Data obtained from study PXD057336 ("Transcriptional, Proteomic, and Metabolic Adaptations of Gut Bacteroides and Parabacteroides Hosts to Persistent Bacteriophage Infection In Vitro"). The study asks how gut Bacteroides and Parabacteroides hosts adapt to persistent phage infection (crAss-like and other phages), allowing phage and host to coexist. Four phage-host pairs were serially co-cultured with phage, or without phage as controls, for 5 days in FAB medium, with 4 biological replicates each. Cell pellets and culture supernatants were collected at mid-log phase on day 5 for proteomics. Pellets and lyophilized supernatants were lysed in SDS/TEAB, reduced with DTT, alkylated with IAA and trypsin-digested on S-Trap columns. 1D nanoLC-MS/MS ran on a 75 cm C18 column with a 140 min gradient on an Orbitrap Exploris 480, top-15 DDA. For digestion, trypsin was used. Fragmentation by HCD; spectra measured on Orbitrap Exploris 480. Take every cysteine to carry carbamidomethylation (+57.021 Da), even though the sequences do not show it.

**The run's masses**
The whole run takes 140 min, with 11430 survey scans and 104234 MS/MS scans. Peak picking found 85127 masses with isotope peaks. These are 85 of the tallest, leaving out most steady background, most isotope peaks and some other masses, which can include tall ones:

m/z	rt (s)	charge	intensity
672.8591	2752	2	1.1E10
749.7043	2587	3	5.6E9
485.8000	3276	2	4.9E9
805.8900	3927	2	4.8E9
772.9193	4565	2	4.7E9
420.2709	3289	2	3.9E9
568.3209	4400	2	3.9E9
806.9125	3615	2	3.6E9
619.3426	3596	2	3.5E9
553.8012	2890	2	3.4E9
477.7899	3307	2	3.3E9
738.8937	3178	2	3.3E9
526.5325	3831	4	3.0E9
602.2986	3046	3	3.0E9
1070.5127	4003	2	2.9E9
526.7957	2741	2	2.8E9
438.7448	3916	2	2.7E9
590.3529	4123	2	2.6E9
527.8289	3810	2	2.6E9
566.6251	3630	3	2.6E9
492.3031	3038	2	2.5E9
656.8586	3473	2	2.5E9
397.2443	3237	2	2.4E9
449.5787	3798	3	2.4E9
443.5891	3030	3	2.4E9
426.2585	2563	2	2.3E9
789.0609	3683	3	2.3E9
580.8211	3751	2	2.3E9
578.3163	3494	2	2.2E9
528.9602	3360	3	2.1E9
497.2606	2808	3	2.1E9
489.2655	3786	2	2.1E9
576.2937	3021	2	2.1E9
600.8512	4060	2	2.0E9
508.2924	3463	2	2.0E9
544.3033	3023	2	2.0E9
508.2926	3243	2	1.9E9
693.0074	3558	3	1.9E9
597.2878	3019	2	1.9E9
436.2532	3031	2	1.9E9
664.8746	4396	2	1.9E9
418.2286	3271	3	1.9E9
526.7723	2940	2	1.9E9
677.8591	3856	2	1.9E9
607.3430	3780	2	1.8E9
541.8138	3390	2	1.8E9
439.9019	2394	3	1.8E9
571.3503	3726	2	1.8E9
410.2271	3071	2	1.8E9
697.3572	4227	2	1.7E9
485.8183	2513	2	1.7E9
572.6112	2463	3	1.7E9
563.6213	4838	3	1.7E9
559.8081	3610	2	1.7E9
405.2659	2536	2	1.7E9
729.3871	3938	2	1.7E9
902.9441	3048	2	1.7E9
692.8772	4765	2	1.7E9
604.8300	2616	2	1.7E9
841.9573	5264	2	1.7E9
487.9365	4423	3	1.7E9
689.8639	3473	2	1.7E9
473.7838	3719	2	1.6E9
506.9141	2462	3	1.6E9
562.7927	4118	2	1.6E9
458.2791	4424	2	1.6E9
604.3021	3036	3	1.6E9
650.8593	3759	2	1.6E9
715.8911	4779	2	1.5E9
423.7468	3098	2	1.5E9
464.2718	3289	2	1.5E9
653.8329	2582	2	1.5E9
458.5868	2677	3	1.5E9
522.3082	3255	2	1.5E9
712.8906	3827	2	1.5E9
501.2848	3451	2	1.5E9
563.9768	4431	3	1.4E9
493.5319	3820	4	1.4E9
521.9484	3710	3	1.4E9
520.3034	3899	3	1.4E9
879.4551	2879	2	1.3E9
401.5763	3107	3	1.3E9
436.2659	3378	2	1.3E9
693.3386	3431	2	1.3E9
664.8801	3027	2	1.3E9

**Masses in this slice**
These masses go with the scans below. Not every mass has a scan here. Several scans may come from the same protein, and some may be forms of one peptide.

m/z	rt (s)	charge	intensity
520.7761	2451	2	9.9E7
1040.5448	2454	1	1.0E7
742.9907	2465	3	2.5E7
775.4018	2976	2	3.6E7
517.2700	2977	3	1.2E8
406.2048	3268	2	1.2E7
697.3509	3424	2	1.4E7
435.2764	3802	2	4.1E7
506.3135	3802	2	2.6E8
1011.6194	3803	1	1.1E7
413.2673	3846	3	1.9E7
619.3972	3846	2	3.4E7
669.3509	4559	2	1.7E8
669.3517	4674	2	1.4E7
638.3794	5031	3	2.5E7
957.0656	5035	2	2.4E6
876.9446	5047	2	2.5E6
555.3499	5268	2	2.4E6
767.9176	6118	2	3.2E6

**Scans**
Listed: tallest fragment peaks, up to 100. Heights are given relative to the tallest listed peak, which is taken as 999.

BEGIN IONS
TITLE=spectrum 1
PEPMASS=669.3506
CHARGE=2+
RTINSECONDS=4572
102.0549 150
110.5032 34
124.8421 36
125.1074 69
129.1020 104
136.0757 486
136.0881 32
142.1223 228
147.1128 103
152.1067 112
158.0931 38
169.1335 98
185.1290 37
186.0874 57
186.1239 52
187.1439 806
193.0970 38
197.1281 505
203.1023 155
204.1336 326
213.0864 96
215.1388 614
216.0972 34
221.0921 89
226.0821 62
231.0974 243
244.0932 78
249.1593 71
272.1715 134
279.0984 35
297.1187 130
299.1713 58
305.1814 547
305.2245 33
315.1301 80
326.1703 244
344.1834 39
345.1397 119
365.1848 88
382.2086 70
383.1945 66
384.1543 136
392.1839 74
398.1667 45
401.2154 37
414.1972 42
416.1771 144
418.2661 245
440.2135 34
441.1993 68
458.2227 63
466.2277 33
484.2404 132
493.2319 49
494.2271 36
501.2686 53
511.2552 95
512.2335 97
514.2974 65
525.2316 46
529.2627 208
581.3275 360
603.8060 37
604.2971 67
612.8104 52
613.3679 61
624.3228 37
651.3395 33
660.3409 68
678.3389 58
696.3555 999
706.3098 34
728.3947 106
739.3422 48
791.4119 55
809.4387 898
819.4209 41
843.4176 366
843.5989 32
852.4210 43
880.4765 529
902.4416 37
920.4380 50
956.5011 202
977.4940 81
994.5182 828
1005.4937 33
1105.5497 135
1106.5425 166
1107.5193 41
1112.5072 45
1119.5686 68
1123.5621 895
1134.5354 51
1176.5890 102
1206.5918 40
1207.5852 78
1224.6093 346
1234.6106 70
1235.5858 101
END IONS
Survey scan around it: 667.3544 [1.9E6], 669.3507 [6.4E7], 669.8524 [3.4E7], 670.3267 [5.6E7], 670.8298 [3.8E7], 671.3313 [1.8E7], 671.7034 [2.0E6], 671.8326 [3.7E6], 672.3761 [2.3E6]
First choice: LTENAIDYLTGK
How sure: 0.99
Fragment assignments:
y1	147.1128
y2	204.1336
y3	305.1814
y4	418.2661
y5	581.3275
y6	696.3555
y7	809.4387
y8	880.4765
y9	994.5182
y10	1123.5621
y11	1224.6093
y11++	612.8104
b2	215.1388
b3	344.1834
b4	458.2227
b5	529.2627
b8	920.4380
y1-H2O	129.1020
y2-H2O	186.1239
y6-H2O	678.3389
y9-NH3	977.4940
y10-H2O	1105.5497
y10-NH3	1106.5425
y11-H2O	1206.5918
y11-NH3	1207.5852
y11-H2O++	603.8060
y11-NH3++	604.2971
b2-H2O	197.1281
b3-H2O	326.1703
b4-H2O	440.2135
b4-NH3	441.1993
b5-H2O	511.2552
b5-NH3	512.2335
a2	187.1439
a5	501.2686
prec-H2O++	660.3409
internal-NA-CO	158.0931
internal-AI	185.1290
internal-NA	186.0874
internal-TE-CO	203.1023
internal-TE-H2O	213.0864
internal-EN-CO	216.0972
internal-EN-H2O	226.0821
internal-TE	231.0974
internal-EN	244.0932
internal-DY	279.0984
internal-ENA-H2O	297.1187
internal-NAI	299.1713
internal-ENA	315.1301
internal-TEN	345.1397
internal-IDY	392.1839
internal-NAID	414.1972
internal-TENA	416.1771
internal-DYLT	493.2319
imm. E	102.0549
imm. Y	136.0757
Likely co-fragmented peptide: YGYIDDVIEPR [z=2] - b2 221.0921, y2 272.1715, b3 384.1543, y3 401.2154, y4 514.2974, y5 613.3679, y6 728.3947, y7 843.4176, y8 956.5011, y9 1119.5686, y10 1176.5890

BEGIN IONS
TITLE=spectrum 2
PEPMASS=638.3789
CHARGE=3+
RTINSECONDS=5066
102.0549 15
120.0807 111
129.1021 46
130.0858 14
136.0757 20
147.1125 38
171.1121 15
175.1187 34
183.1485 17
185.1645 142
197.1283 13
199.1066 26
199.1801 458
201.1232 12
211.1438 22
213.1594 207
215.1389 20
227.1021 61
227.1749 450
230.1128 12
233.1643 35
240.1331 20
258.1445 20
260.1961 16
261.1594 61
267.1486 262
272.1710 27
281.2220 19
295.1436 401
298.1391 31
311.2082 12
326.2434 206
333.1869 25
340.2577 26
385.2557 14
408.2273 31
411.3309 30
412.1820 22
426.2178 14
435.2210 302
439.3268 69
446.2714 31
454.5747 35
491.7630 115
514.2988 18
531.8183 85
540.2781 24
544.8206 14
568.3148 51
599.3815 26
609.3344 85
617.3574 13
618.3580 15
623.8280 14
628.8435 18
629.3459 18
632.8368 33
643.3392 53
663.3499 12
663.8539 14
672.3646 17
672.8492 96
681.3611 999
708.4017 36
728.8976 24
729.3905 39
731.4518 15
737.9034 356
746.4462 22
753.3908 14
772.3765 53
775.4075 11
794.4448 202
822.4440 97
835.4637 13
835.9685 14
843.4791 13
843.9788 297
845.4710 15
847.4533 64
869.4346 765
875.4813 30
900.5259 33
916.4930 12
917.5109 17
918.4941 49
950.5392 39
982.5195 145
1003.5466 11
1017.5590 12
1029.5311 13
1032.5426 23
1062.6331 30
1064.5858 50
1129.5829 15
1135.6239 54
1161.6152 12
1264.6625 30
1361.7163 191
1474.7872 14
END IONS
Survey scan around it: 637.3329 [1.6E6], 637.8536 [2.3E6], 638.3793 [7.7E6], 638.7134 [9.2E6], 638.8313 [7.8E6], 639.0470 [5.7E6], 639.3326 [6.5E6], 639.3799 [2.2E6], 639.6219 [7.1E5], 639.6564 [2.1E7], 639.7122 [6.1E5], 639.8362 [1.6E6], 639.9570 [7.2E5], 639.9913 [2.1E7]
First choice: LLVILPEANKNVYLSAR
How sure: 0.99
Fragment assignments:
y1	175.1187
y3	333.1869
y4	446.2714
y5	609.3344
y6	708.4017
y7	822.4440
y8	950.5392
y9	1064.5858
y10	1135.6239
y10++	568.3148
y11	1264.6625
y11++	632.8368
y12	1361.7163
y12++	681.3611
y13	1474.7872
y13++	737.9034
y14++	794.4448
y15++	843.9788
y16++	900.5259
b2	227.1749
b3	326.2434
b4	439.3268
y11-H2O++	623.8280
y12-NH3++	672.8492
y13-H2O++	728.8976
y13-NH3++	729.3905
y15-NH3++	835.4637
a2	199.1801
a4	411.3309
internal-LP-CO	183.1485
internal-LV-CO	185.1645
internal-PE-CO	199.1066
internal-LS	201.1232
internal-LP	211.1438
internal-LV	213.1594
internal-PE	227.1021
internal-PEA	298.1391
internal-PEAN	412.1820
internal-YLSA	435.2210
internal-PEANK	540.2781
imm. E	102.0549
imm. Y	136.0757
y15-NH3++ M+1	835.9685
Likely co-fragmented peptide: FFLPEEEIPR [z=2] - y2 272.1710, b2 295.1436, y3 385.2557, b3 408.2273, y4 514.2988, y5 643.3392, y7 869.4346, y8 982.5195, y9 1129.5829

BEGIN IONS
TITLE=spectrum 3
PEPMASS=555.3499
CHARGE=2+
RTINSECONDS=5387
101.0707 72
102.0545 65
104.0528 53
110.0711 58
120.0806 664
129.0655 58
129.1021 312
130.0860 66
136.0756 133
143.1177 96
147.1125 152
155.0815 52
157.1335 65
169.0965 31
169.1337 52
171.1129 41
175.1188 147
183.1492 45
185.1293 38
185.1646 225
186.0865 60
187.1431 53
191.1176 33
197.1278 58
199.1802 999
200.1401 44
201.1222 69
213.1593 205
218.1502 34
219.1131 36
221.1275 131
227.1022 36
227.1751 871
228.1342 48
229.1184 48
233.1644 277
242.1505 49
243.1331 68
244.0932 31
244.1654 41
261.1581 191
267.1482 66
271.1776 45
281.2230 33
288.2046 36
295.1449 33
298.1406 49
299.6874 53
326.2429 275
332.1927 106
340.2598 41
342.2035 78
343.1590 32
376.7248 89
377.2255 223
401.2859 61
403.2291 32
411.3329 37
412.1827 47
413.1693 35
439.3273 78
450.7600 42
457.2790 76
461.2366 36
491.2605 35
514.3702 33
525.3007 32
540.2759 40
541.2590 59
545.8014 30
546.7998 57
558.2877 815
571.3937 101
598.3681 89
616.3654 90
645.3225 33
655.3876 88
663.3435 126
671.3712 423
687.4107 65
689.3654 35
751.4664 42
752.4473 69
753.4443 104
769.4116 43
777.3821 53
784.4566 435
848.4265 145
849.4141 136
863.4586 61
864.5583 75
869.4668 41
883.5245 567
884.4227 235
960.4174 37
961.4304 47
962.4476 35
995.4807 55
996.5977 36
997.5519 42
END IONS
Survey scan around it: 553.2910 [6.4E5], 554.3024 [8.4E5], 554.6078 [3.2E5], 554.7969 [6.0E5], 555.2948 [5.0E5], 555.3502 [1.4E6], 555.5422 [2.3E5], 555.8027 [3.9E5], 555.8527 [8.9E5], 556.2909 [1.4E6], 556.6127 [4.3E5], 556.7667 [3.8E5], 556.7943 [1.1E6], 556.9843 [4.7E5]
Compared with scan 2, the neutral mass is about 803.43 Da lighter. Recurring here: scan 2's b2, b3 and b4. Shifted by that mass: scan 2's y8 to 147.1125 (y1 here), y9 to 261.1581 (y2 here), y10 to 332.1927 (y3 here), y11 to 461.2366 (y4 here), y12 to 558.2877 (y5 here).
First choice: LLVILPEANK
How sure: 0.99
Fragment assignments:
y1	147.1125
y2	261.1581
y3	332.1927
y4	461.2366
y5	558.2877
y6	671.3712
y7	784.4566
y8	883.5245
b2	227.1751
b3	326.2429
b4	439.3273
y1-H2O	129.1021
y1-NH3	130.0860
y5-H2O	540.2759
y5-NH3	541.2590
a2	199.1802
a4	411.3329
internal-LV-CO	185.1646
internal-AN	186.0865
internal-LV	213.1593
internal-PE	227.1022
internal-PEA	298.1406
internal-PEAN	412.1827
imm. E	102.0545

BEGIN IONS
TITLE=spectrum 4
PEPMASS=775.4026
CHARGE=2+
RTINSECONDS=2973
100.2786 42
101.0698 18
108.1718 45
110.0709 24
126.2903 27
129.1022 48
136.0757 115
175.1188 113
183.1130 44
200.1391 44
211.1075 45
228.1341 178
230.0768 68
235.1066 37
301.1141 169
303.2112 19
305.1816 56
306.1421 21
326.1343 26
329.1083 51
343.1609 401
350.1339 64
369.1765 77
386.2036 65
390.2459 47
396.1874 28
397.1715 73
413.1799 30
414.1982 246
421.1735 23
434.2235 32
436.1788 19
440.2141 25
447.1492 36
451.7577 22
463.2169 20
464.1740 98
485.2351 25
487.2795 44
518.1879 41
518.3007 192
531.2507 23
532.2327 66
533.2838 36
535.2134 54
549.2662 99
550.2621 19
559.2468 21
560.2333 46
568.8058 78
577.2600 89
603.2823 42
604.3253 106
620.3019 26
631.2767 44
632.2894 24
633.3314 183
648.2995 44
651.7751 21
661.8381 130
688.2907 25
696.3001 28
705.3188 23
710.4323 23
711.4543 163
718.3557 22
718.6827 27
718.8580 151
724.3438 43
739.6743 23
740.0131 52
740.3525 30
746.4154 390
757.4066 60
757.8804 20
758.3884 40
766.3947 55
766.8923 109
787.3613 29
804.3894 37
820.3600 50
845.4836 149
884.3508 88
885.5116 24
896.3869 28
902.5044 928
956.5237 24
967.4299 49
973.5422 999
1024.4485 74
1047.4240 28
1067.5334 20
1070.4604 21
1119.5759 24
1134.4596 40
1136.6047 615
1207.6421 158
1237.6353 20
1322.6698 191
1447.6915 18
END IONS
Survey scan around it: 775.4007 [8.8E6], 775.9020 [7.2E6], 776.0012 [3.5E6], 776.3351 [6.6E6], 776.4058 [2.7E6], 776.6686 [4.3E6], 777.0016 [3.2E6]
First choice: LNDAYAGVIDQSKR
How sure: 0.99
Fragment assignments:
y1	175.1188
y2	303.2112
y3	390.2459
y4	518.3007
y5	633.3314
y6	746.4154
y7	845.4836
y8	902.5044
y8++	451.7577
y9	973.5422
y9++	487.2795
y10	1136.6047
y10++	568.8058
y11	1207.6421
y11++	604.3253
y12	1322.6698
y12++	661.8381
y13++	718.8580
b2	228.1341
b3	343.1609
b4	414.1982
b5	577.2600
b6	648.2995
b7	705.3188
b8	804.3894
y9-NH3	956.5237
y10-NH3	1119.5759
b2-NH3	211.1075
b3-NH3	326.1343
b4-H2O	396.1874
b4-NH3	397.1715
b5-H2O	559.2468
b5-NH3	560.2333
b6-NH3	631.2767
b7-NH3	688.2907
b8-NH3	787.3613
a2	200.1391
a4	386.2036
a5	549.2662
a6	620.3019
prec-H2O++	766.3947
prec-NH3++	766.8923
internal-ND	230.0768
internal-AY	235.1066
internal-NDA	301.1141
internal-AYA	306.1421
internal-DAY	350.1339
internal-DAYA	421.1735
internal-NDAY	464.1740
imm. Q	101.0698
imm. Y	136.0757
Likely co-fragmented peptide: TLHPDNM[Oxidation]AAGPASYGMTDTM[Oxidation]GR [z=3] - y6 696.3001, b8 896.3869, b9 967.4299, b10 1024.4485, y9 1047.4240, y10 1134.4596

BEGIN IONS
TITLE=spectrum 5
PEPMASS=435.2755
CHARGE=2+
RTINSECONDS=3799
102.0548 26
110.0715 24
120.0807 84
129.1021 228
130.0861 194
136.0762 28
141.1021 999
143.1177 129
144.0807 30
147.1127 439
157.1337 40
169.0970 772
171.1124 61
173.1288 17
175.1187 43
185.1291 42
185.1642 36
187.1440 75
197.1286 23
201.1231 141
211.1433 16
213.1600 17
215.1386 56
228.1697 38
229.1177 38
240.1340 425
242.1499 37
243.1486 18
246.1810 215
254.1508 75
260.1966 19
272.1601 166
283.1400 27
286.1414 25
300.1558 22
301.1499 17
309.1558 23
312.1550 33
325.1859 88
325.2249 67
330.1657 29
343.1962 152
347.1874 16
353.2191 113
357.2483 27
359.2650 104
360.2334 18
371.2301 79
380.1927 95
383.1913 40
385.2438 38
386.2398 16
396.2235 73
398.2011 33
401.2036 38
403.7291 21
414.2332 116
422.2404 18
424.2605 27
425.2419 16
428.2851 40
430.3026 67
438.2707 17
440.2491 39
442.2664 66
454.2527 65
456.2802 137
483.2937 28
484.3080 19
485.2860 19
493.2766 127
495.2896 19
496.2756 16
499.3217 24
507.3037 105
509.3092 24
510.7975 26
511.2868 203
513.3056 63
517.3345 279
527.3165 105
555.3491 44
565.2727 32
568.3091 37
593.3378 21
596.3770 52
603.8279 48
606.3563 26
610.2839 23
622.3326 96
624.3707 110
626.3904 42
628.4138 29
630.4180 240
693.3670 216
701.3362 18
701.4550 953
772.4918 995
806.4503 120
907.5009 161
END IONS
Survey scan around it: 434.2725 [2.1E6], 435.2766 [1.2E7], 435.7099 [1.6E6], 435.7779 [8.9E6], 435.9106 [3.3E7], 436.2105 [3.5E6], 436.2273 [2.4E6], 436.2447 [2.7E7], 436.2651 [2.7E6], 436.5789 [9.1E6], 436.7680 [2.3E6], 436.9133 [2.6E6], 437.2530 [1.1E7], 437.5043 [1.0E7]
First choice: PAAISALVK
How sure: 0.99
Fragment assignments:
y1	147.1127
y2	246.1810
y3	359.2650
y4	430.3026
y5	517.3345
y6	630.4180
y7	701.4550
y8	772.4918
b2	169.0970
b3	240.1340
b4	353.2191
b5	440.2491
b6	511.2868
b7	624.3707
y1-H2O	129.1021
y1-NH3	130.0861
y2-H2O	228.1697
y5-H2O	499.3217
b5-H2O	422.2404
b6-H2O	493.2766
b7-H2O	606.3563
a2	141.1021
a4	325.2249
a6	483.2937
a7	596.3770
internal-AI-CO	157.1337
internal-IS-CO	173.1288
internal-AI	185.1291
internal-LV-CO	185.1642
internal-IS	201.1231
internal-LV	213.1600
internal-AIS-H2O	254.1508
internal-AIS	272.1601
internal-AAIS	343.1962
internal-SALV	371.2301
internal-ISAL	385.2438

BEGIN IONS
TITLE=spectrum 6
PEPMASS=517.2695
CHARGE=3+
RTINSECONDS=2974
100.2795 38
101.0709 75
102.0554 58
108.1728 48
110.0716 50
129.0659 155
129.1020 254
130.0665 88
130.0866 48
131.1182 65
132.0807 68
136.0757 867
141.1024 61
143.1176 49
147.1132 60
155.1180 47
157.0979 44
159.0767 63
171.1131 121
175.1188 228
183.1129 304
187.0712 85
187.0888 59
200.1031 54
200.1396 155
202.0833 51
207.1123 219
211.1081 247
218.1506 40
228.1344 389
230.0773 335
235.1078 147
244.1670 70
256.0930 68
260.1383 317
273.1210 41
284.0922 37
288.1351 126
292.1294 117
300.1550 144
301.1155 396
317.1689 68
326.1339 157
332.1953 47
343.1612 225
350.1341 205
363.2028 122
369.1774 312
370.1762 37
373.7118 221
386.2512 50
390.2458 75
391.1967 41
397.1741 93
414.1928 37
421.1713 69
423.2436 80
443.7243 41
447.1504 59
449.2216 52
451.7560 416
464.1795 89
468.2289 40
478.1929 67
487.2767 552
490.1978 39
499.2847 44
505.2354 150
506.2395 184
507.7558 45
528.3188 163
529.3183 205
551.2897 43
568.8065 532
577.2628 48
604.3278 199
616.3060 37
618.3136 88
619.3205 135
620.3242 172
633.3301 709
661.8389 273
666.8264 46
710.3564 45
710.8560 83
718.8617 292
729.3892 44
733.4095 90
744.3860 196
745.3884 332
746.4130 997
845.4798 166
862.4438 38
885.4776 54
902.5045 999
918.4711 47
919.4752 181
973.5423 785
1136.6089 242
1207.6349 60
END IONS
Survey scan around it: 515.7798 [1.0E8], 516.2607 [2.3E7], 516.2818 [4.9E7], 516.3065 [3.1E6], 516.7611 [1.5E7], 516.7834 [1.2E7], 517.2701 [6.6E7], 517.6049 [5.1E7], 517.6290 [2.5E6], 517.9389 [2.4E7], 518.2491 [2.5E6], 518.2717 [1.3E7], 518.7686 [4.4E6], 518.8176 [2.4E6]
Same neutral mass as scan 4, in a different charge state and at about the same time. The peaks in common include scan 4's y9, y9++, y10, y10++, y11, y11++, y12++ and y13++.
First choice: LNDAYAGVIDQSKR
How sure: 0.99
Fragment assignments:
y1	175.1188
y3	390.2458
y5	633.3301
y5++	317.1689
y6	746.4130
y6++	373.7118
y7	845.4798
y7++	423.2436
y8	902.5045
y8++	451.7560
y9	973.5423
y9++	487.2767
y10	1136.6089
y10++	568.8065
y11	1207.6349
y11++	604.3278
y12++	661.8389
y13++	718.8617
b2	228.1344
b3	343.1612
b4	414.1928
b5	577.2628
y5-NH3	616.3060
y6-NH3	729.3892
y8-NH3	885.4776
b2-NH3	211.1081
b3-NH3	326.1339
b4-NH3	397.1741
a2	200.1396
internal-AG	129.0659
internal-GV-CO	129.1020
internal-GV	157.0979
internal-DA-CO	159.0767
internal-DA	187.0712
internal-ND-CO	202.0833
internal-AY-CO	207.1123
internal-ND	230.0773
internal-AY	235.1078
internal-YAG	292.1294
internal-NDA	301.1155
internal-DAY	350.1341
internal-YAGV	391.1967
internal-DAYA	421.1713
internal-NDAY	464.1795
imm. Q	101.0709
imm. Y	136.0757

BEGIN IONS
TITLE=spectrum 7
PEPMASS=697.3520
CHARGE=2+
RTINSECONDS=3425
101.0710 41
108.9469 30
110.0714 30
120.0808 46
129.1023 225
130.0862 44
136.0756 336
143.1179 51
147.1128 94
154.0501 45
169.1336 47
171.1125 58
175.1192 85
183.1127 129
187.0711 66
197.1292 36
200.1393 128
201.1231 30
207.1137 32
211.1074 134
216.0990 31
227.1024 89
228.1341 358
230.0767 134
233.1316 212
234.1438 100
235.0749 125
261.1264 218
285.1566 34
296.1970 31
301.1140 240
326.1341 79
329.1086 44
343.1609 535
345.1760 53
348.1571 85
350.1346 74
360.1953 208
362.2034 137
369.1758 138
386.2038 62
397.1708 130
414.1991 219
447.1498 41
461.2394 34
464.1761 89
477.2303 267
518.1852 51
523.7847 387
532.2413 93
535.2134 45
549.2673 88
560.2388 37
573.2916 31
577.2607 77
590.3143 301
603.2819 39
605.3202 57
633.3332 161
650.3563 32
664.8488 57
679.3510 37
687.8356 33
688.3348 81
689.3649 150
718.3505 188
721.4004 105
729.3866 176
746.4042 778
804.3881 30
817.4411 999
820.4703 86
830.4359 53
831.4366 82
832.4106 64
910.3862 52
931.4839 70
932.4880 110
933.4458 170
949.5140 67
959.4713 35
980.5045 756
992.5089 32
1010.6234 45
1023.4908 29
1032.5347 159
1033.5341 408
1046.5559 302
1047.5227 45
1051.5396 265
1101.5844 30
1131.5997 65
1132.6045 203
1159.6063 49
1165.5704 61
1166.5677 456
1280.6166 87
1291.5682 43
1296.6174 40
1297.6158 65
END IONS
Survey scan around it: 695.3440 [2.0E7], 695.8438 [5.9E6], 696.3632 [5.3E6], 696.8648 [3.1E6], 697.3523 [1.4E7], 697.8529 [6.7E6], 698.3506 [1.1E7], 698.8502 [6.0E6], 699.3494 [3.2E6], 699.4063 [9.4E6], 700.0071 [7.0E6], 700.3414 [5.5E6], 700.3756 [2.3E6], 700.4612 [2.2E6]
Against scan 6, the neutral mass is about 156.10 Da lighter. The peaks in common include that scan's b2, b3, b4 and b5. Moved by the same mass: that scan's y3 to 234.1438 (y2 here), y5 to 477.2303 (y4 here), y6 to 590.3143 (y5 here), y8 to 746.4042 (y7 here), y9 to 817.4411 (y8 here).
First choice: LNDAYAGVIDQSK
How sure: 0.99
Fragment assignments:
y1	147.1128
y2	234.1438
y3	362.2034
y4	477.2303
y5	590.3143
y7	746.4042
y8	817.4411
y9	980.5045
y10	1051.5396
y11	1166.5677
y12	1280.6166
b2	228.1341
b3	343.1609
b4	414.1991
b5	577.2607
b8	804.3881
y1-H2O	129.1023
y1-NH3	130.0862
y3-NH3	345.1760
y5-NH3	573.2916
y10-H2O	1033.5341
b2-NH3	211.1074
b3-NH3	326.1341
b4-NH3	397.1708
b5-NH3	560.2388
a2	200.1393
a4	386.2038
a5	549.2673
internal-DA	187.0711
internal-QS	216.0990
internal-ND	230.0767
internal-NDA	301.1140
internal-DAY	350.1346
internal-NDAY	464.1761
imm. Q	101.0710
imm. Y	136.0756
Likely co-fragmented peptide: M[Oxidation]LVTTTPTIEGGR [z=2] - y1 175.1192, b2 261.1264, b3 360.1953, b4 461.2394, y7 729.3866, y8 830.4359, y9 931.4839, y10 1032.5347, y11 1131.5997

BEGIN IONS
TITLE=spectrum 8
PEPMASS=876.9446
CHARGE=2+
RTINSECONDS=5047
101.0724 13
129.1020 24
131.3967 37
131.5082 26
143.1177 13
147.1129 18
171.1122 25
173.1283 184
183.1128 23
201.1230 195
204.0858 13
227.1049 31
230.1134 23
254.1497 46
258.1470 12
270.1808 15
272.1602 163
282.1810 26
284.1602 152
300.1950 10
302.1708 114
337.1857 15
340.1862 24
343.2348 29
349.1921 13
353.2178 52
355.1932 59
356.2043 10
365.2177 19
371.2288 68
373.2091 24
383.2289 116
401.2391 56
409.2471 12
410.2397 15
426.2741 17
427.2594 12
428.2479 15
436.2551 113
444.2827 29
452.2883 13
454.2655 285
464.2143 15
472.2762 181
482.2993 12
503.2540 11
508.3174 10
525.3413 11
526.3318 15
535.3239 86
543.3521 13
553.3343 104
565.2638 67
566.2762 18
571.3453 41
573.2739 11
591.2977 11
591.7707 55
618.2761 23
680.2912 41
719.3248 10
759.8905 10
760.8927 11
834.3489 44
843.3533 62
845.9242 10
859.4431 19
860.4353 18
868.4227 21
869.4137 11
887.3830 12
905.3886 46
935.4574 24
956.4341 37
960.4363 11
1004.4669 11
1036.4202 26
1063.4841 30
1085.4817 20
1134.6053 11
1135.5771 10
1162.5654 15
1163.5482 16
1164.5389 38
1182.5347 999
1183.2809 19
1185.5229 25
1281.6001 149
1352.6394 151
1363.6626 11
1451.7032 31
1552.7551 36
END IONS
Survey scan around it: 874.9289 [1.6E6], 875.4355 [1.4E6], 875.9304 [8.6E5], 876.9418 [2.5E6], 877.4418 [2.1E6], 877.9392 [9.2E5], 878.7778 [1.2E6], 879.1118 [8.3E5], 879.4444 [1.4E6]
First choice: TVTVAVPEIYDTDAMK
How sure: 0.90
Fragment assignments:
y1	147.1129
y3	349.1921
y4	464.2143
y5	565.2638
y6	680.2912
y7	843.3533
y8	956.4341
y9	1085.4817
y10	1182.5347
y10++	591.7707
y11	1281.6001
y12	1352.6394
y13	1451.7032
y14	1552.7551
b2	201.1230
b3	302.1708
b4	401.2391
b5	472.2762
b6	571.3453
y1-H2O	129.1020
b2-H2O	183.1128
b3-H2O	284.1602
b4-H2O	383.2289
b5-H2O	454.2655
b6-H2O	553.3343
a2	173.1283
a5	444.2827
a6	543.3521
prec-NH3++	868.4227
internal-VA-CO	143.1177
internal-VA	171.1122
internal-TVA-H2O	254.1497
internal-VAV	270.1808
internal-TVA	272.1602
internal-PEI	340.1862
internal-VTVA	371.2288
internal-PEIYD	618.2761
internal-PEIYDT	719.3248

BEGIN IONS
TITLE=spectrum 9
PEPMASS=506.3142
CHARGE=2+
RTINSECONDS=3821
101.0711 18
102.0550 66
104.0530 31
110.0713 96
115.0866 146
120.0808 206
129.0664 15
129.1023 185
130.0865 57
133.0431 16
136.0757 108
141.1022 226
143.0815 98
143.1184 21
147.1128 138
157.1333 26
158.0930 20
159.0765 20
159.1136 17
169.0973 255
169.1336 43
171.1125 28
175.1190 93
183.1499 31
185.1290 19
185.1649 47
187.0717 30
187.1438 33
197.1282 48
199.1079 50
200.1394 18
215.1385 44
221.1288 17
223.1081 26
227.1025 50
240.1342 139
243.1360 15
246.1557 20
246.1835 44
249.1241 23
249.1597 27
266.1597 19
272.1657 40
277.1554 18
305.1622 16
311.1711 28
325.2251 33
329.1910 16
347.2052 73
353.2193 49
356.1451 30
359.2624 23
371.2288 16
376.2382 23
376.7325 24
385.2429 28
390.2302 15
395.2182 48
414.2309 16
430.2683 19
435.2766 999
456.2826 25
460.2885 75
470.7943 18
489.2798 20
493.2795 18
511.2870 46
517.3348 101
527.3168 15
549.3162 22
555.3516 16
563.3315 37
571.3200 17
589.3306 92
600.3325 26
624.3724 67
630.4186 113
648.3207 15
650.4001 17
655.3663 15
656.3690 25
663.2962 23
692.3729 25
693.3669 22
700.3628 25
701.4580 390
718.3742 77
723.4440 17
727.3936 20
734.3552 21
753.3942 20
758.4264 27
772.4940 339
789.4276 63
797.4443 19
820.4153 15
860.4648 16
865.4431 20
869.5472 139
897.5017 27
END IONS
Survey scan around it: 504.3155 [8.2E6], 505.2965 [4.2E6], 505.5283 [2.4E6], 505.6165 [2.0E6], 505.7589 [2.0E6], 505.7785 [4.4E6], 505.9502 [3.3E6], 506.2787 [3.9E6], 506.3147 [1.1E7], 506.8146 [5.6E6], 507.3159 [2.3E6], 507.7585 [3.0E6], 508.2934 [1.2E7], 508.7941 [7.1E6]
Compared with scan 5, the neutral mass is about 142.08 Da heavier. The two peak together, so the shorter may have broken off the longer in the ion source. Recurring here: scan 5's y1, y2, y3, y5, y6, y7 and y8. Shifted by that mass: scan 5's b2 to 311.1711 (b4 here).
First choice: AAPAAISALVK
How sure: 0.99
Fragment assignments:
y1	147.1128
y2	246.1835
y3	359.2624
y5	517.3348
y6	630.4186
y7	701.4580
y8	772.4940
y9	869.5472
y9++	435.2766
y10++	470.7943
b2	143.0815
b3	240.1342
b4	311.1711
y1-H2O	129.1023
y1-NH3	130.0865
a2	115.0866
internal-AP-CO	141.1022
internal-AI-CO	157.1333
internal-SA	159.0765
internal-AP	169.0973
internal-AI	185.1290
internal-PAAI	353.2193
internal-SALV	371.2288
internal-ISAL	385.2429
internal-PAAISA	511.2870
Likely co-fragmented peptide: HKIIGTFEEITAR [z=3] - y1 175.1190, y2 246.1557, b2 266.1597, y3 347.2052, y4 460.2885, y5 589.3306, b6 650.4001, y6 718.3742, y7 865.4431

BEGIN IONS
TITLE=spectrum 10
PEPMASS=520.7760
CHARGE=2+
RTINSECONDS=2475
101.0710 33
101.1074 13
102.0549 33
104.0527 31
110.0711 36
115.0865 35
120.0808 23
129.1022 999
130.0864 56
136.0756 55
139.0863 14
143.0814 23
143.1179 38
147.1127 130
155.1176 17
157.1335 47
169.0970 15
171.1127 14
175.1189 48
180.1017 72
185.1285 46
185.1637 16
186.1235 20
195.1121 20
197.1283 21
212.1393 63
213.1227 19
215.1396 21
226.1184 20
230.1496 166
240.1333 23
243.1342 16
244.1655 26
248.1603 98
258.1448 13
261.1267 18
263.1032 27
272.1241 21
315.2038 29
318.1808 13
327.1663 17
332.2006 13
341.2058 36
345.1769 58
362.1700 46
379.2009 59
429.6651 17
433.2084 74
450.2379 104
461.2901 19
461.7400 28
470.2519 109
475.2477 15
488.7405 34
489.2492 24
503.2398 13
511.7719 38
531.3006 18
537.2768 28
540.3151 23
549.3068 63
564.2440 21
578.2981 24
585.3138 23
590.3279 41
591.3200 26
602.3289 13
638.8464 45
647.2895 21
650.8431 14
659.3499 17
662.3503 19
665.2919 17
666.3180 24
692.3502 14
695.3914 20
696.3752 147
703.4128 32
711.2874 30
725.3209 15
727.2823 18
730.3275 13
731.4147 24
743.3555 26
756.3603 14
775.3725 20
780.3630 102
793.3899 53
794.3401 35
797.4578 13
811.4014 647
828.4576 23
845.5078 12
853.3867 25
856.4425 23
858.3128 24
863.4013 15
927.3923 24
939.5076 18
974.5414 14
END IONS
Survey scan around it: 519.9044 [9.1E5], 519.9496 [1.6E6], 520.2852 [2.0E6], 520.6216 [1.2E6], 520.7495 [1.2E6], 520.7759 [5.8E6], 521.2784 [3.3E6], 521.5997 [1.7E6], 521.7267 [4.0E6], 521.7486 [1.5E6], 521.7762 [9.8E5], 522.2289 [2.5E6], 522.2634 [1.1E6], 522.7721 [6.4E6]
First choice: TKDFVAMTK
How sure: 0.99
Fragment assignments:
y1	147.1127
y2	248.1603
y3	379.2009
y4	450.2379
y5	549.3068
y6	696.3752
y7	811.4014
y8++	470.2519
b2	230.1496
b3	345.1769
b6	662.3503
b7	793.3899
y1-H2O	129.1022
y1-NH3	130.0864
y3-NH3	362.1700
y4-NH3	433.2084
y5-H2O	531.3006
y8-NH3++	461.7400
b2-H2O	212.1393
b2-NH3	213.1227
b3-H2O	327.1663
prec-H2O++	511.7719
internal-VA-CO	143.1179
internal-VA	171.1127
internal-DF	263.1032
internal-FVA	318.1808
imm. K	101.1074
imm. M	104.0527
imm. F	120.0808

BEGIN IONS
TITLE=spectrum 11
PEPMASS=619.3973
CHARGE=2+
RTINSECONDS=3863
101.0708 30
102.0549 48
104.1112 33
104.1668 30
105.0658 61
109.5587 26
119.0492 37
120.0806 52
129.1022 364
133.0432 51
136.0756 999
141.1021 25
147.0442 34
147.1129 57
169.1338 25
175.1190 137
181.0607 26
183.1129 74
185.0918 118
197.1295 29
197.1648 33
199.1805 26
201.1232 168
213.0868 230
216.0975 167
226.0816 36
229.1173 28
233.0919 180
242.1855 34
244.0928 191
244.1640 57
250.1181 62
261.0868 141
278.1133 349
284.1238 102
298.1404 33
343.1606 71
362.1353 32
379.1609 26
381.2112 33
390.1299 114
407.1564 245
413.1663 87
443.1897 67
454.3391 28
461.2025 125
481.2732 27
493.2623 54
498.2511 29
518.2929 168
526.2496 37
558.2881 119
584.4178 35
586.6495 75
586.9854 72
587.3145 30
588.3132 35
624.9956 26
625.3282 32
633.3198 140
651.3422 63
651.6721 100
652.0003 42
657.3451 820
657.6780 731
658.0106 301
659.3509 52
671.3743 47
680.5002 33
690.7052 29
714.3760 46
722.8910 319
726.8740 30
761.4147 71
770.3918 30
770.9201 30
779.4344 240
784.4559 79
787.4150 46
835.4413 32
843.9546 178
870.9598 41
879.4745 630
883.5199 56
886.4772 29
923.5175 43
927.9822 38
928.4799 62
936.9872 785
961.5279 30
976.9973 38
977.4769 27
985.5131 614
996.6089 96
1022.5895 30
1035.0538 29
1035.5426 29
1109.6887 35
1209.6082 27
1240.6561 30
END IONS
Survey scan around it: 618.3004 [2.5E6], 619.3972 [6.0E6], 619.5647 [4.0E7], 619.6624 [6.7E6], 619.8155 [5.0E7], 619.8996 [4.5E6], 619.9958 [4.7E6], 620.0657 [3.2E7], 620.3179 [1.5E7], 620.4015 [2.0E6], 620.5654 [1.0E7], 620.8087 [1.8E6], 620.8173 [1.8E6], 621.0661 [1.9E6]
Compared with scan 3, this peptide measures about 128.09 Da heavier. The peaks in common include scan 3's y1, y5, y6, y7 and y8. Moved by the same mass: scan 3's b3 to 454.3391 (b4 here).
First choice: KLLVILPEANK
How sure: 0.90
Fragment assignments:
y1	147.1129
y5	558.2881
y6	671.3743
y7	784.4559
y8	883.5199
y9	996.6089
y10	1109.6887
b2	242.1855
b4	454.3391
b6	680.5002
y1-H2O	129.1022
imm. E	102.0549
Likely co-fragmented peptide: YNEVPDAELPRTESLKDTIER [z=4] - y1 175.1190, b2 278.1133, b3 407.1564, y4 518.2929, y5 633.3198, y6 761.4147, y8 961.5279

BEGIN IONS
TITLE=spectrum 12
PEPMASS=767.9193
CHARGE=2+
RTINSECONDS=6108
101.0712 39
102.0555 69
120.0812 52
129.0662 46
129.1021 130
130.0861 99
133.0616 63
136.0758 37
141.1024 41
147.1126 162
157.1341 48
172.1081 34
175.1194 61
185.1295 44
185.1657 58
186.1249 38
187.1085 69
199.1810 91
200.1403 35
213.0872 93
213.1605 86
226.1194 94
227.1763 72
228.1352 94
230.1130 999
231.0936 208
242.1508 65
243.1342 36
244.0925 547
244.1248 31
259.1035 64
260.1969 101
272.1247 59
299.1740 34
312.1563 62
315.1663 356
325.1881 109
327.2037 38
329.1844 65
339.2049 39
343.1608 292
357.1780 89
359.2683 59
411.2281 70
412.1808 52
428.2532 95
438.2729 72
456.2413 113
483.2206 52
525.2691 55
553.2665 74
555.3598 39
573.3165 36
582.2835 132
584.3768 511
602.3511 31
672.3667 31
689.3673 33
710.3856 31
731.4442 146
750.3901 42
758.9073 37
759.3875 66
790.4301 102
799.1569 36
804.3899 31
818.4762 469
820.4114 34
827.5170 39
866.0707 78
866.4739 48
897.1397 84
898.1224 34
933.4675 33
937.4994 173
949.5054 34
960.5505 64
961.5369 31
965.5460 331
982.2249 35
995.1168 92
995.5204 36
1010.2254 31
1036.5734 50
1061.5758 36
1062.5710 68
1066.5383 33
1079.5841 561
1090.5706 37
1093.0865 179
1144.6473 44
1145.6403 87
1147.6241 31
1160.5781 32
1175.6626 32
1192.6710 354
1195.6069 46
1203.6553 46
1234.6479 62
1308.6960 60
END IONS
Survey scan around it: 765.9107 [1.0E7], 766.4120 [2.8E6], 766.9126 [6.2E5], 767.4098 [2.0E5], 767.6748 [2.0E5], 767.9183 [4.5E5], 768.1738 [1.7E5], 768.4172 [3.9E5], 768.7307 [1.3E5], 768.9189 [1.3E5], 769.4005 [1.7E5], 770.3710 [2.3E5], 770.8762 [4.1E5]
First choice: AGDVLNFSFPQVIK
How sure: 0.99
Fragment assignments:
y1	147.1126
y2	260.1969
y3	359.2683
y5	584.3768
y6	731.4442
y7	818.4762
y8	965.5460
y9	1079.5841
y10	1192.6710
b2	129.0662
b3	244.0925
b4	343.1608
b5	456.2413
b8	804.3899
y1-H2O	129.1021
y1-NH3	130.0861
y9-H2O	1061.5758
b6-NH3	553.2665
a2	101.0712
a4	315.1663
a5	428.2532
prec-H2O++	758.9073
internal-VL-CO	185.1657
internal-LN-CO	200.1403
internal-VL	213.1605
internal-PQ	226.1194
internal-LN	228.1352
internal-GDV	272.1247
internal-PQV	325.1881
internal-VLN	327.2037
internal-PQVI	438.2729
imm. F	120.0812

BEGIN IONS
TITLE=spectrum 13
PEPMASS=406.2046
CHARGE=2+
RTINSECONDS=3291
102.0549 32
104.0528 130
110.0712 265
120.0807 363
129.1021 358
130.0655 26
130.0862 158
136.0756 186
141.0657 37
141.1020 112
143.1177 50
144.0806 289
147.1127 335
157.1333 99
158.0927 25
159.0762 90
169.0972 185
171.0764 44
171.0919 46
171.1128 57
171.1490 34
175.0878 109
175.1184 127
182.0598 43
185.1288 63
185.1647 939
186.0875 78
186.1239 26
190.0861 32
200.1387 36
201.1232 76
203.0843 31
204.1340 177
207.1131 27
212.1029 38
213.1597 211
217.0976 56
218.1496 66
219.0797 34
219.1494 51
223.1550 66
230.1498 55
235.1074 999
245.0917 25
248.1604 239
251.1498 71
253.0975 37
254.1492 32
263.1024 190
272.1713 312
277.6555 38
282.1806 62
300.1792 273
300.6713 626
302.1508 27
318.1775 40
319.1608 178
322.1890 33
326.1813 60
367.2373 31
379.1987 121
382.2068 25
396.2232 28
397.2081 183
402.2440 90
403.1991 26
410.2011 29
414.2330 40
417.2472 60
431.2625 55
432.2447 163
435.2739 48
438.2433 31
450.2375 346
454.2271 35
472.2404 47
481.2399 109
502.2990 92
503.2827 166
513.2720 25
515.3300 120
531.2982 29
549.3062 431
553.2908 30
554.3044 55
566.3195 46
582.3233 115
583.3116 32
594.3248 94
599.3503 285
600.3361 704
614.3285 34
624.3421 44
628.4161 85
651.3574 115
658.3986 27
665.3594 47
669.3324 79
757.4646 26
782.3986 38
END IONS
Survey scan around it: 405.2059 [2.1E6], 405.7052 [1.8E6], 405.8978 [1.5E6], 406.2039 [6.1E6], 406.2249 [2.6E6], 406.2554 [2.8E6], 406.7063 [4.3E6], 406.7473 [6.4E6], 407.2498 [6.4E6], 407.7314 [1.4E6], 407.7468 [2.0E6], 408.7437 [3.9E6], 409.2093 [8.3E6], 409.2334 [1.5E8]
Relative to scan 10, the neutral mass is about 229.14 Da lighter. Recurring here: scan 10's y1, y2, y3, y4 and y5.
First choice: DFVAMTK
How sure: 0.99
Fragment assignments:
y1	147.1127
y2	248.1604
y3	379.1987
y4	450.2375
y5	549.3062
b2	263.1024
y1-H2O	129.1021
y1-NH3	130.0862
y2-H2O	230.1498
y5-H2O	531.2982
b2-H2O	245.0917
a2	235.1074
internal-VAM	302.1508
internal-VAMT	403.1991
imm. M	104.0528
imm. F	120.0807
Likely co-fragmented peptide: HLAIMPHLER [z=3] - y1 175.1184, b2 251.1498, b3 322.1890, y3 417.2472, b4 435.2739, y4 554.3044, y5 651.3574, y6 782.3986

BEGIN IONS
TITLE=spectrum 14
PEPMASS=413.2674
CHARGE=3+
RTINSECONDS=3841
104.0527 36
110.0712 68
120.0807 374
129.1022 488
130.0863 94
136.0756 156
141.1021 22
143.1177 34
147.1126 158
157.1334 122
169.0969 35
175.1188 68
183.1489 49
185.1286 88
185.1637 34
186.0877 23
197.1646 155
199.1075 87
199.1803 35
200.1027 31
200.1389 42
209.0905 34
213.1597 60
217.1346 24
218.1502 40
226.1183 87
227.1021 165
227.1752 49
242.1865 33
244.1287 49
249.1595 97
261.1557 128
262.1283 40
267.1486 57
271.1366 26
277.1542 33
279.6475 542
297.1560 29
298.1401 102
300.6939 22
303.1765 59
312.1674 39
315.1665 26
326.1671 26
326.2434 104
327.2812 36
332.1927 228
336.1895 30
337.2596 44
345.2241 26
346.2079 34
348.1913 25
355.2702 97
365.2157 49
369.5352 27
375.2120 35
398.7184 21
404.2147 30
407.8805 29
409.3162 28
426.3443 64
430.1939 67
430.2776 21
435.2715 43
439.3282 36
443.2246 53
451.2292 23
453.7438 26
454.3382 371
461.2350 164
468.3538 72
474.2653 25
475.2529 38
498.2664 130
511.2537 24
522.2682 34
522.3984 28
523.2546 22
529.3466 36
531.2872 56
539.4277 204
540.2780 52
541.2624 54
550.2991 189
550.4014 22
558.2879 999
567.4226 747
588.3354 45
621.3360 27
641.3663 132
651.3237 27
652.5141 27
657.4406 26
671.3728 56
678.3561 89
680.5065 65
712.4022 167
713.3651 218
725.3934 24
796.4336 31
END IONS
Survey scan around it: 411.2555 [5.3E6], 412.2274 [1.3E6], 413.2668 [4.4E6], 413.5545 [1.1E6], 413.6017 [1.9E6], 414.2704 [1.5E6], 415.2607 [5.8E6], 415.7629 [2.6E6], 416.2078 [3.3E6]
Same neutral mass as scan 11, in a different charge state and at about the same time. Shared peaks include scan 11's b2, b4, b6, y1, y5 and y6.
First choice: KLLVILPEANK
How sure: 0.99
Fragment assignments:
y1	147.1126
y2	261.1557
y3	332.1927
y4	461.2350
y5	558.2879
y5++	279.6475
y6	671.3728
y6++	336.1895
b2	242.1865
b3	355.2702
b4	454.3382
b5	567.4226
b6	680.5065
y1-H2O	129.1022
y1-NH3	130.0863
y2-NH3	244.1287
y3-NH3	315.1665
y4-H2O	443.2246
y5-H2O	540.2780
y5-NH3	541.2624
y5-NH3++	271.1366
b3-H2O	337.2596
b5-NH3	550.4014
a4	426.3443
a5	539.4277
a6	652.5141
internal-LV-CO	185.1637
internal-AN	186.0877
internal-PE-CO	199.1075
internal-LL-CO	199.1803
internal-PE-H2O	209.0905
internal-LV	213.1597
internal-PE	227.1021
internal-LL	227.1752
internal-PEA	298.1401
internal-LLV	326.2434
internal-LLVI	439.3282
Likely co-fragmented peptide: DKAQAHIEAGAK [z=3] - y2 218.1502, y4 346.2079, y5 475.2529, y6 588.3354, b6 651.3237, y7 725.3934, y8 796.4336

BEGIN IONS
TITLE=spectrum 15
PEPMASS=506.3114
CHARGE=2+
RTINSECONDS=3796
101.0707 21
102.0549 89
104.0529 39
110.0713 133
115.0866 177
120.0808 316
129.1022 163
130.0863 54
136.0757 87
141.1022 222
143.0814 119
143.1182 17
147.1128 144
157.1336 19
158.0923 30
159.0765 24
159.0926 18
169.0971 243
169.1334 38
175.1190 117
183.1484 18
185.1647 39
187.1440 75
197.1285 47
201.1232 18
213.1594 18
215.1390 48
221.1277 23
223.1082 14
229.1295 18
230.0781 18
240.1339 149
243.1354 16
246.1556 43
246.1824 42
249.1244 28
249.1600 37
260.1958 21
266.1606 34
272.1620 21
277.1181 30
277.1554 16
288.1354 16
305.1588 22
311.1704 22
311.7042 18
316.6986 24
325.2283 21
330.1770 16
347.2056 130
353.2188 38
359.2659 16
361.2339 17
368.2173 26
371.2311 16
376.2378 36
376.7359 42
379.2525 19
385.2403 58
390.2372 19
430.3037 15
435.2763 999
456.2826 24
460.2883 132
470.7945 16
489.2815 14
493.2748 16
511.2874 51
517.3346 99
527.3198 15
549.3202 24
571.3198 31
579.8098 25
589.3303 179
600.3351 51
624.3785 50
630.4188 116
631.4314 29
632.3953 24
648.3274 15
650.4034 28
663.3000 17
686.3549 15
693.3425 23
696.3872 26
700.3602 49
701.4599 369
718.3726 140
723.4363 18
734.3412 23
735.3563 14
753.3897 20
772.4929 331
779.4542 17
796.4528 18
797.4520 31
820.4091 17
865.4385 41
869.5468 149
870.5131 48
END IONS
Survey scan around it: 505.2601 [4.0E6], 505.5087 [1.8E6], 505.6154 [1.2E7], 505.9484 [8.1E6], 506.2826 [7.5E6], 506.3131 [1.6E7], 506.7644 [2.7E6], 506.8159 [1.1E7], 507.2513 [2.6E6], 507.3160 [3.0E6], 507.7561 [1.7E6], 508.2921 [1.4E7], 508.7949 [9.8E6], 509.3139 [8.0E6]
The same precursor as scan 9 and at about the same time. Recurring here: that scan's y3, y5, y6, y7, y8, y9, y9++ and y10++.
First choice: AAPAAISALVK
How sure: 0.99
Fragment assignments:
y1	147.1128
y2	246.1824
y3	359.2659
y4	430.3037
y5	517.3346
y6	630.4188
y7	701.4599
y8	772.4929
y9	869.5468
y9++	435.2763
y10++	470.7945
b2	143.0814
b3	240.1339
b4	311.1704
y1-H2O	129.1022
y1-NH3	130.0863
a2	115.0866
internal-AP-CO	141.1022
internal-SA	159.0765
internal-AP	169.0971
internal-LV-CO	185.1647
internal-IS	201.1232
internal-LV	213.1594
internal-AIS	272.1620
internal-PAAI	353.2188
internal-SALV	371.2311
internal-PAAISA	511.2874
Likely co-fragmented peptide: HKIIGTFEEITAR [z=3] - y1 175.1190, y2 246.1556, b2 266.1606, y3 347.2056, y4 460.2883, y5 589.3303, b6 650.4034, y6 718.3726, y7 865.4385

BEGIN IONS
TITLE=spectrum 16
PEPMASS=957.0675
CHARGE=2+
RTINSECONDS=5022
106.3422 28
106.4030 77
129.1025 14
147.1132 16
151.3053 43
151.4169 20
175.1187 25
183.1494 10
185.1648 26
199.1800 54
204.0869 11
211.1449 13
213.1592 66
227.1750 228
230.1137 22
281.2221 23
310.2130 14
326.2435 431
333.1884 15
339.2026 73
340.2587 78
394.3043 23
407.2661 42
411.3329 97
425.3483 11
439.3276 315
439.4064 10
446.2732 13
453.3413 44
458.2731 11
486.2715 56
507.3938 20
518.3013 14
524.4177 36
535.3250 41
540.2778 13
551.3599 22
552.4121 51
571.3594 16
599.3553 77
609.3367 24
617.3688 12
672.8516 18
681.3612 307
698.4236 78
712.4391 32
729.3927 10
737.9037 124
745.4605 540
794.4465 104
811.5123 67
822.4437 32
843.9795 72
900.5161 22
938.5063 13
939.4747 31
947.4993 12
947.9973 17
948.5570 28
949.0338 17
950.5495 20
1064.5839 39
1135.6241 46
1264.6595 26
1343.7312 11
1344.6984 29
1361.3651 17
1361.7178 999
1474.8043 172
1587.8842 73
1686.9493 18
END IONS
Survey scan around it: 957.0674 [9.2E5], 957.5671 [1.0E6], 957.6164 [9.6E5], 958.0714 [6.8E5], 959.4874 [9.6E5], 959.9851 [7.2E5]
Same neutral mass as scan 2, in a different charge state. Recurring here: that scan's y11, y12, y12++, y13, y13++, y14++, y15++ and y16++.
First choice: LLVILPEANKNVYLSAR
How sure: 0.99
Fragment assignments:
y1	175.1187
y3	333.1884
y4	446.2732
y5	609.3367
y7	822.4437
y8	950.5495
y9	1064.5839
y10	1135.6241
y11	1264.6595
y12	1361.7178
y12++	681.3612
y13	1474.8043
y13++	737.9037
y14	1587.8842
y14++	794.4465
y15	1686.9493
y15++	843.9795
y16++	900.5161
b2	227.1750
b3	326.2435
b4	439.3276
b5	552.4121
y12-NH3	1344.6984
y12-NH3++	672.8516
y13-NH3++	729.3927
a2	199.1800
a4	411.3329
a5	524.4177
prec-NH3++	948.5570
internal-LP-CO	183.1494
internal-LV-CO	185.1648
internal-LP	211.1449
internal-LV	213.1592
internal-PEANK	540.2778

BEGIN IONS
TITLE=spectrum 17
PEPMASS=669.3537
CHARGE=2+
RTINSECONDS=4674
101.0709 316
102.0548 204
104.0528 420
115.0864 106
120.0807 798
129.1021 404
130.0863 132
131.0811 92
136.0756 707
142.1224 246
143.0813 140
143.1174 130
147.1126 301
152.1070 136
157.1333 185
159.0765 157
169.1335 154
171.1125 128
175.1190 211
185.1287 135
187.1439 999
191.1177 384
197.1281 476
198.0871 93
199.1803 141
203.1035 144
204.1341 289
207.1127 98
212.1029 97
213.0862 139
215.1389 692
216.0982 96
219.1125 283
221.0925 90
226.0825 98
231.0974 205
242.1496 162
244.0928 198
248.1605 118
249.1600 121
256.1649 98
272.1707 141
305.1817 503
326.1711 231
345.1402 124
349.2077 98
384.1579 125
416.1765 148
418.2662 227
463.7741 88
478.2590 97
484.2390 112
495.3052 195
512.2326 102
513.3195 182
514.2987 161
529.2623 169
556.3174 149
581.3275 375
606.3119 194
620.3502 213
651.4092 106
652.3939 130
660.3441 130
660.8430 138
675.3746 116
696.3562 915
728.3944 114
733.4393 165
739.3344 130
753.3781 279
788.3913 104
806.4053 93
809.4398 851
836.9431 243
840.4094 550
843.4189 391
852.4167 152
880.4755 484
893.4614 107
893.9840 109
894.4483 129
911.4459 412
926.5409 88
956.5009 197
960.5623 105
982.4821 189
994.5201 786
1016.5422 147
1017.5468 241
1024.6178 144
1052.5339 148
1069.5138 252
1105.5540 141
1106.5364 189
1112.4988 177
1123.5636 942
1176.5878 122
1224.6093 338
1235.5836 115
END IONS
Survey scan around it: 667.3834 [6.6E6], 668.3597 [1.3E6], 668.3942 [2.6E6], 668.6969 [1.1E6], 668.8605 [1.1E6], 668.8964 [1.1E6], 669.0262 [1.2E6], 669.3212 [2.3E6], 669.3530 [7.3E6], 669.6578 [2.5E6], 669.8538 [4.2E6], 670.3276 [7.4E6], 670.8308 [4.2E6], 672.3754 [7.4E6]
Same precursor as scan 1, but 2 min later. Recurring here: that scan's y4, y5, y6, y7, y8, y9, y10 and y11.
First choice: LTENAIDYLTGK
How sure: 0.99
Fragment assignments:
y1	147.1126
y2	204.1341
y3	305.1817
y4	418.2662
y5	581.3275
y6	696.3562
y7	809.4398
y8	880.4755
y9	994.5201
y10	1123.5636
y11	1224.6093
b2	215.1389
b5	529.2623
y1-H2O	129.1021
y1-NH3	130.0863
y10-H2O	1105.5540
y10-NH3	1106.5364
b2-H2O	197.1281
b3-H2O	326.1711
b5-NH3	512.2326
a2	187.1439
prec-H2O++	660.3441
prec-NH3++	660.8430
internal-TG-CO	131.0811
internal-AI-CO	157.1333
internal-TG	159.0765
internal-AI	185.1287
internal-TE-CO	203.1035
internal-TE-H2O	213.0862
internal-EN-CO	216.0982
internal-EN-H2O	226.0825
internal-TE	231.0974
internal-EN	244.0928
internal-TEN	345.1402
internal-TENA	416.1765
imm. E	102.0548
imm. Y	136.0756
Likely co-fragmented peptide: AALQTSSFMSAASFQETTK [z=3] - b2 143.0813, y2 248.1605, b3 256.1649, y3 349.2077, y5 606.3119, y6 753.3781, b8 806.4053, y7 840.4094, y8 911.4459, y9 982.4821, y10 1069.5138

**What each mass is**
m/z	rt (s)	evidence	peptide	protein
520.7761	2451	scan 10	TKDFVAMTK	rplD
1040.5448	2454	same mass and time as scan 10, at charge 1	TKDFVAMTK	rplD
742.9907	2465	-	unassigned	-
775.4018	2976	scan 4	LNDAYAGVIDQSKR	DUF4960 domain-containing protein (A0A412P7B2)
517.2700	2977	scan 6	LNDAYAGVIDQSKR	DUF4960 domain-containing protein (A0A412P7B2)
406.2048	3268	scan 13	DFVAMTK	rplD
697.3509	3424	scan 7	LNDAYAGVIDQSK	DUF4960 domain-containing protein (A0A412P7B2)
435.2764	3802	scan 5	PAAISALVK	DUF4960 domain-containing protein (A0A412P7B2)
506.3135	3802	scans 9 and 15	AAPAAISALVK	DUF4960 domain-containing protein (A0A412P7B2)
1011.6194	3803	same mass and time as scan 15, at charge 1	AAPAAISALVK	DUF4960 domain-containing protein (A0A412P7B2)
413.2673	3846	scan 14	KLLVILPEANK	rplD
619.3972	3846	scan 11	KLLVILPEANK	rplD
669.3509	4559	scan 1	LTENAIDYLTGK	a variant or close relative of DUF4960 domain-containing protein (A0A412P7B2)
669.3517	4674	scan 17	LTENAIDYLTGK	a variant or close relative of DUF4960 domain-containing protein (A0A412P7B2)
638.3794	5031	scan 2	LLVILPEANKNVYLSAR	rplD
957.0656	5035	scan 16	LLVILPEANKNVYLSAR	rplD
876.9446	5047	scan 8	TVTVAVPEIYDTDAMK	DUF4960 domain-containing protein (A0A412P7B2)
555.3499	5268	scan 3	LLVILPEANK	rplD
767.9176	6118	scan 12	AGDVLNFSFPQVIK	DUF4960 domain-containing protein (A0A412P7B2)

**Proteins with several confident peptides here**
- Scans 1, 4, 5, 6, 7, 8, 9, 12, 15 and 17: 7 peptides of DUF4960 domain-containing protein (DWX27_14150, A0A412P7B2, Bacteroides intestinalis) or of its close relatives.
- Scans 2, 3, 10, 11, 13, 14 and 16: 5 peptides of Large ribosomal subunit protein uL4 (rplD, Q8A477, Bacteroides thetaiotaomicron). These scans cover residues 136-144 and 152-169 of its 208 residues.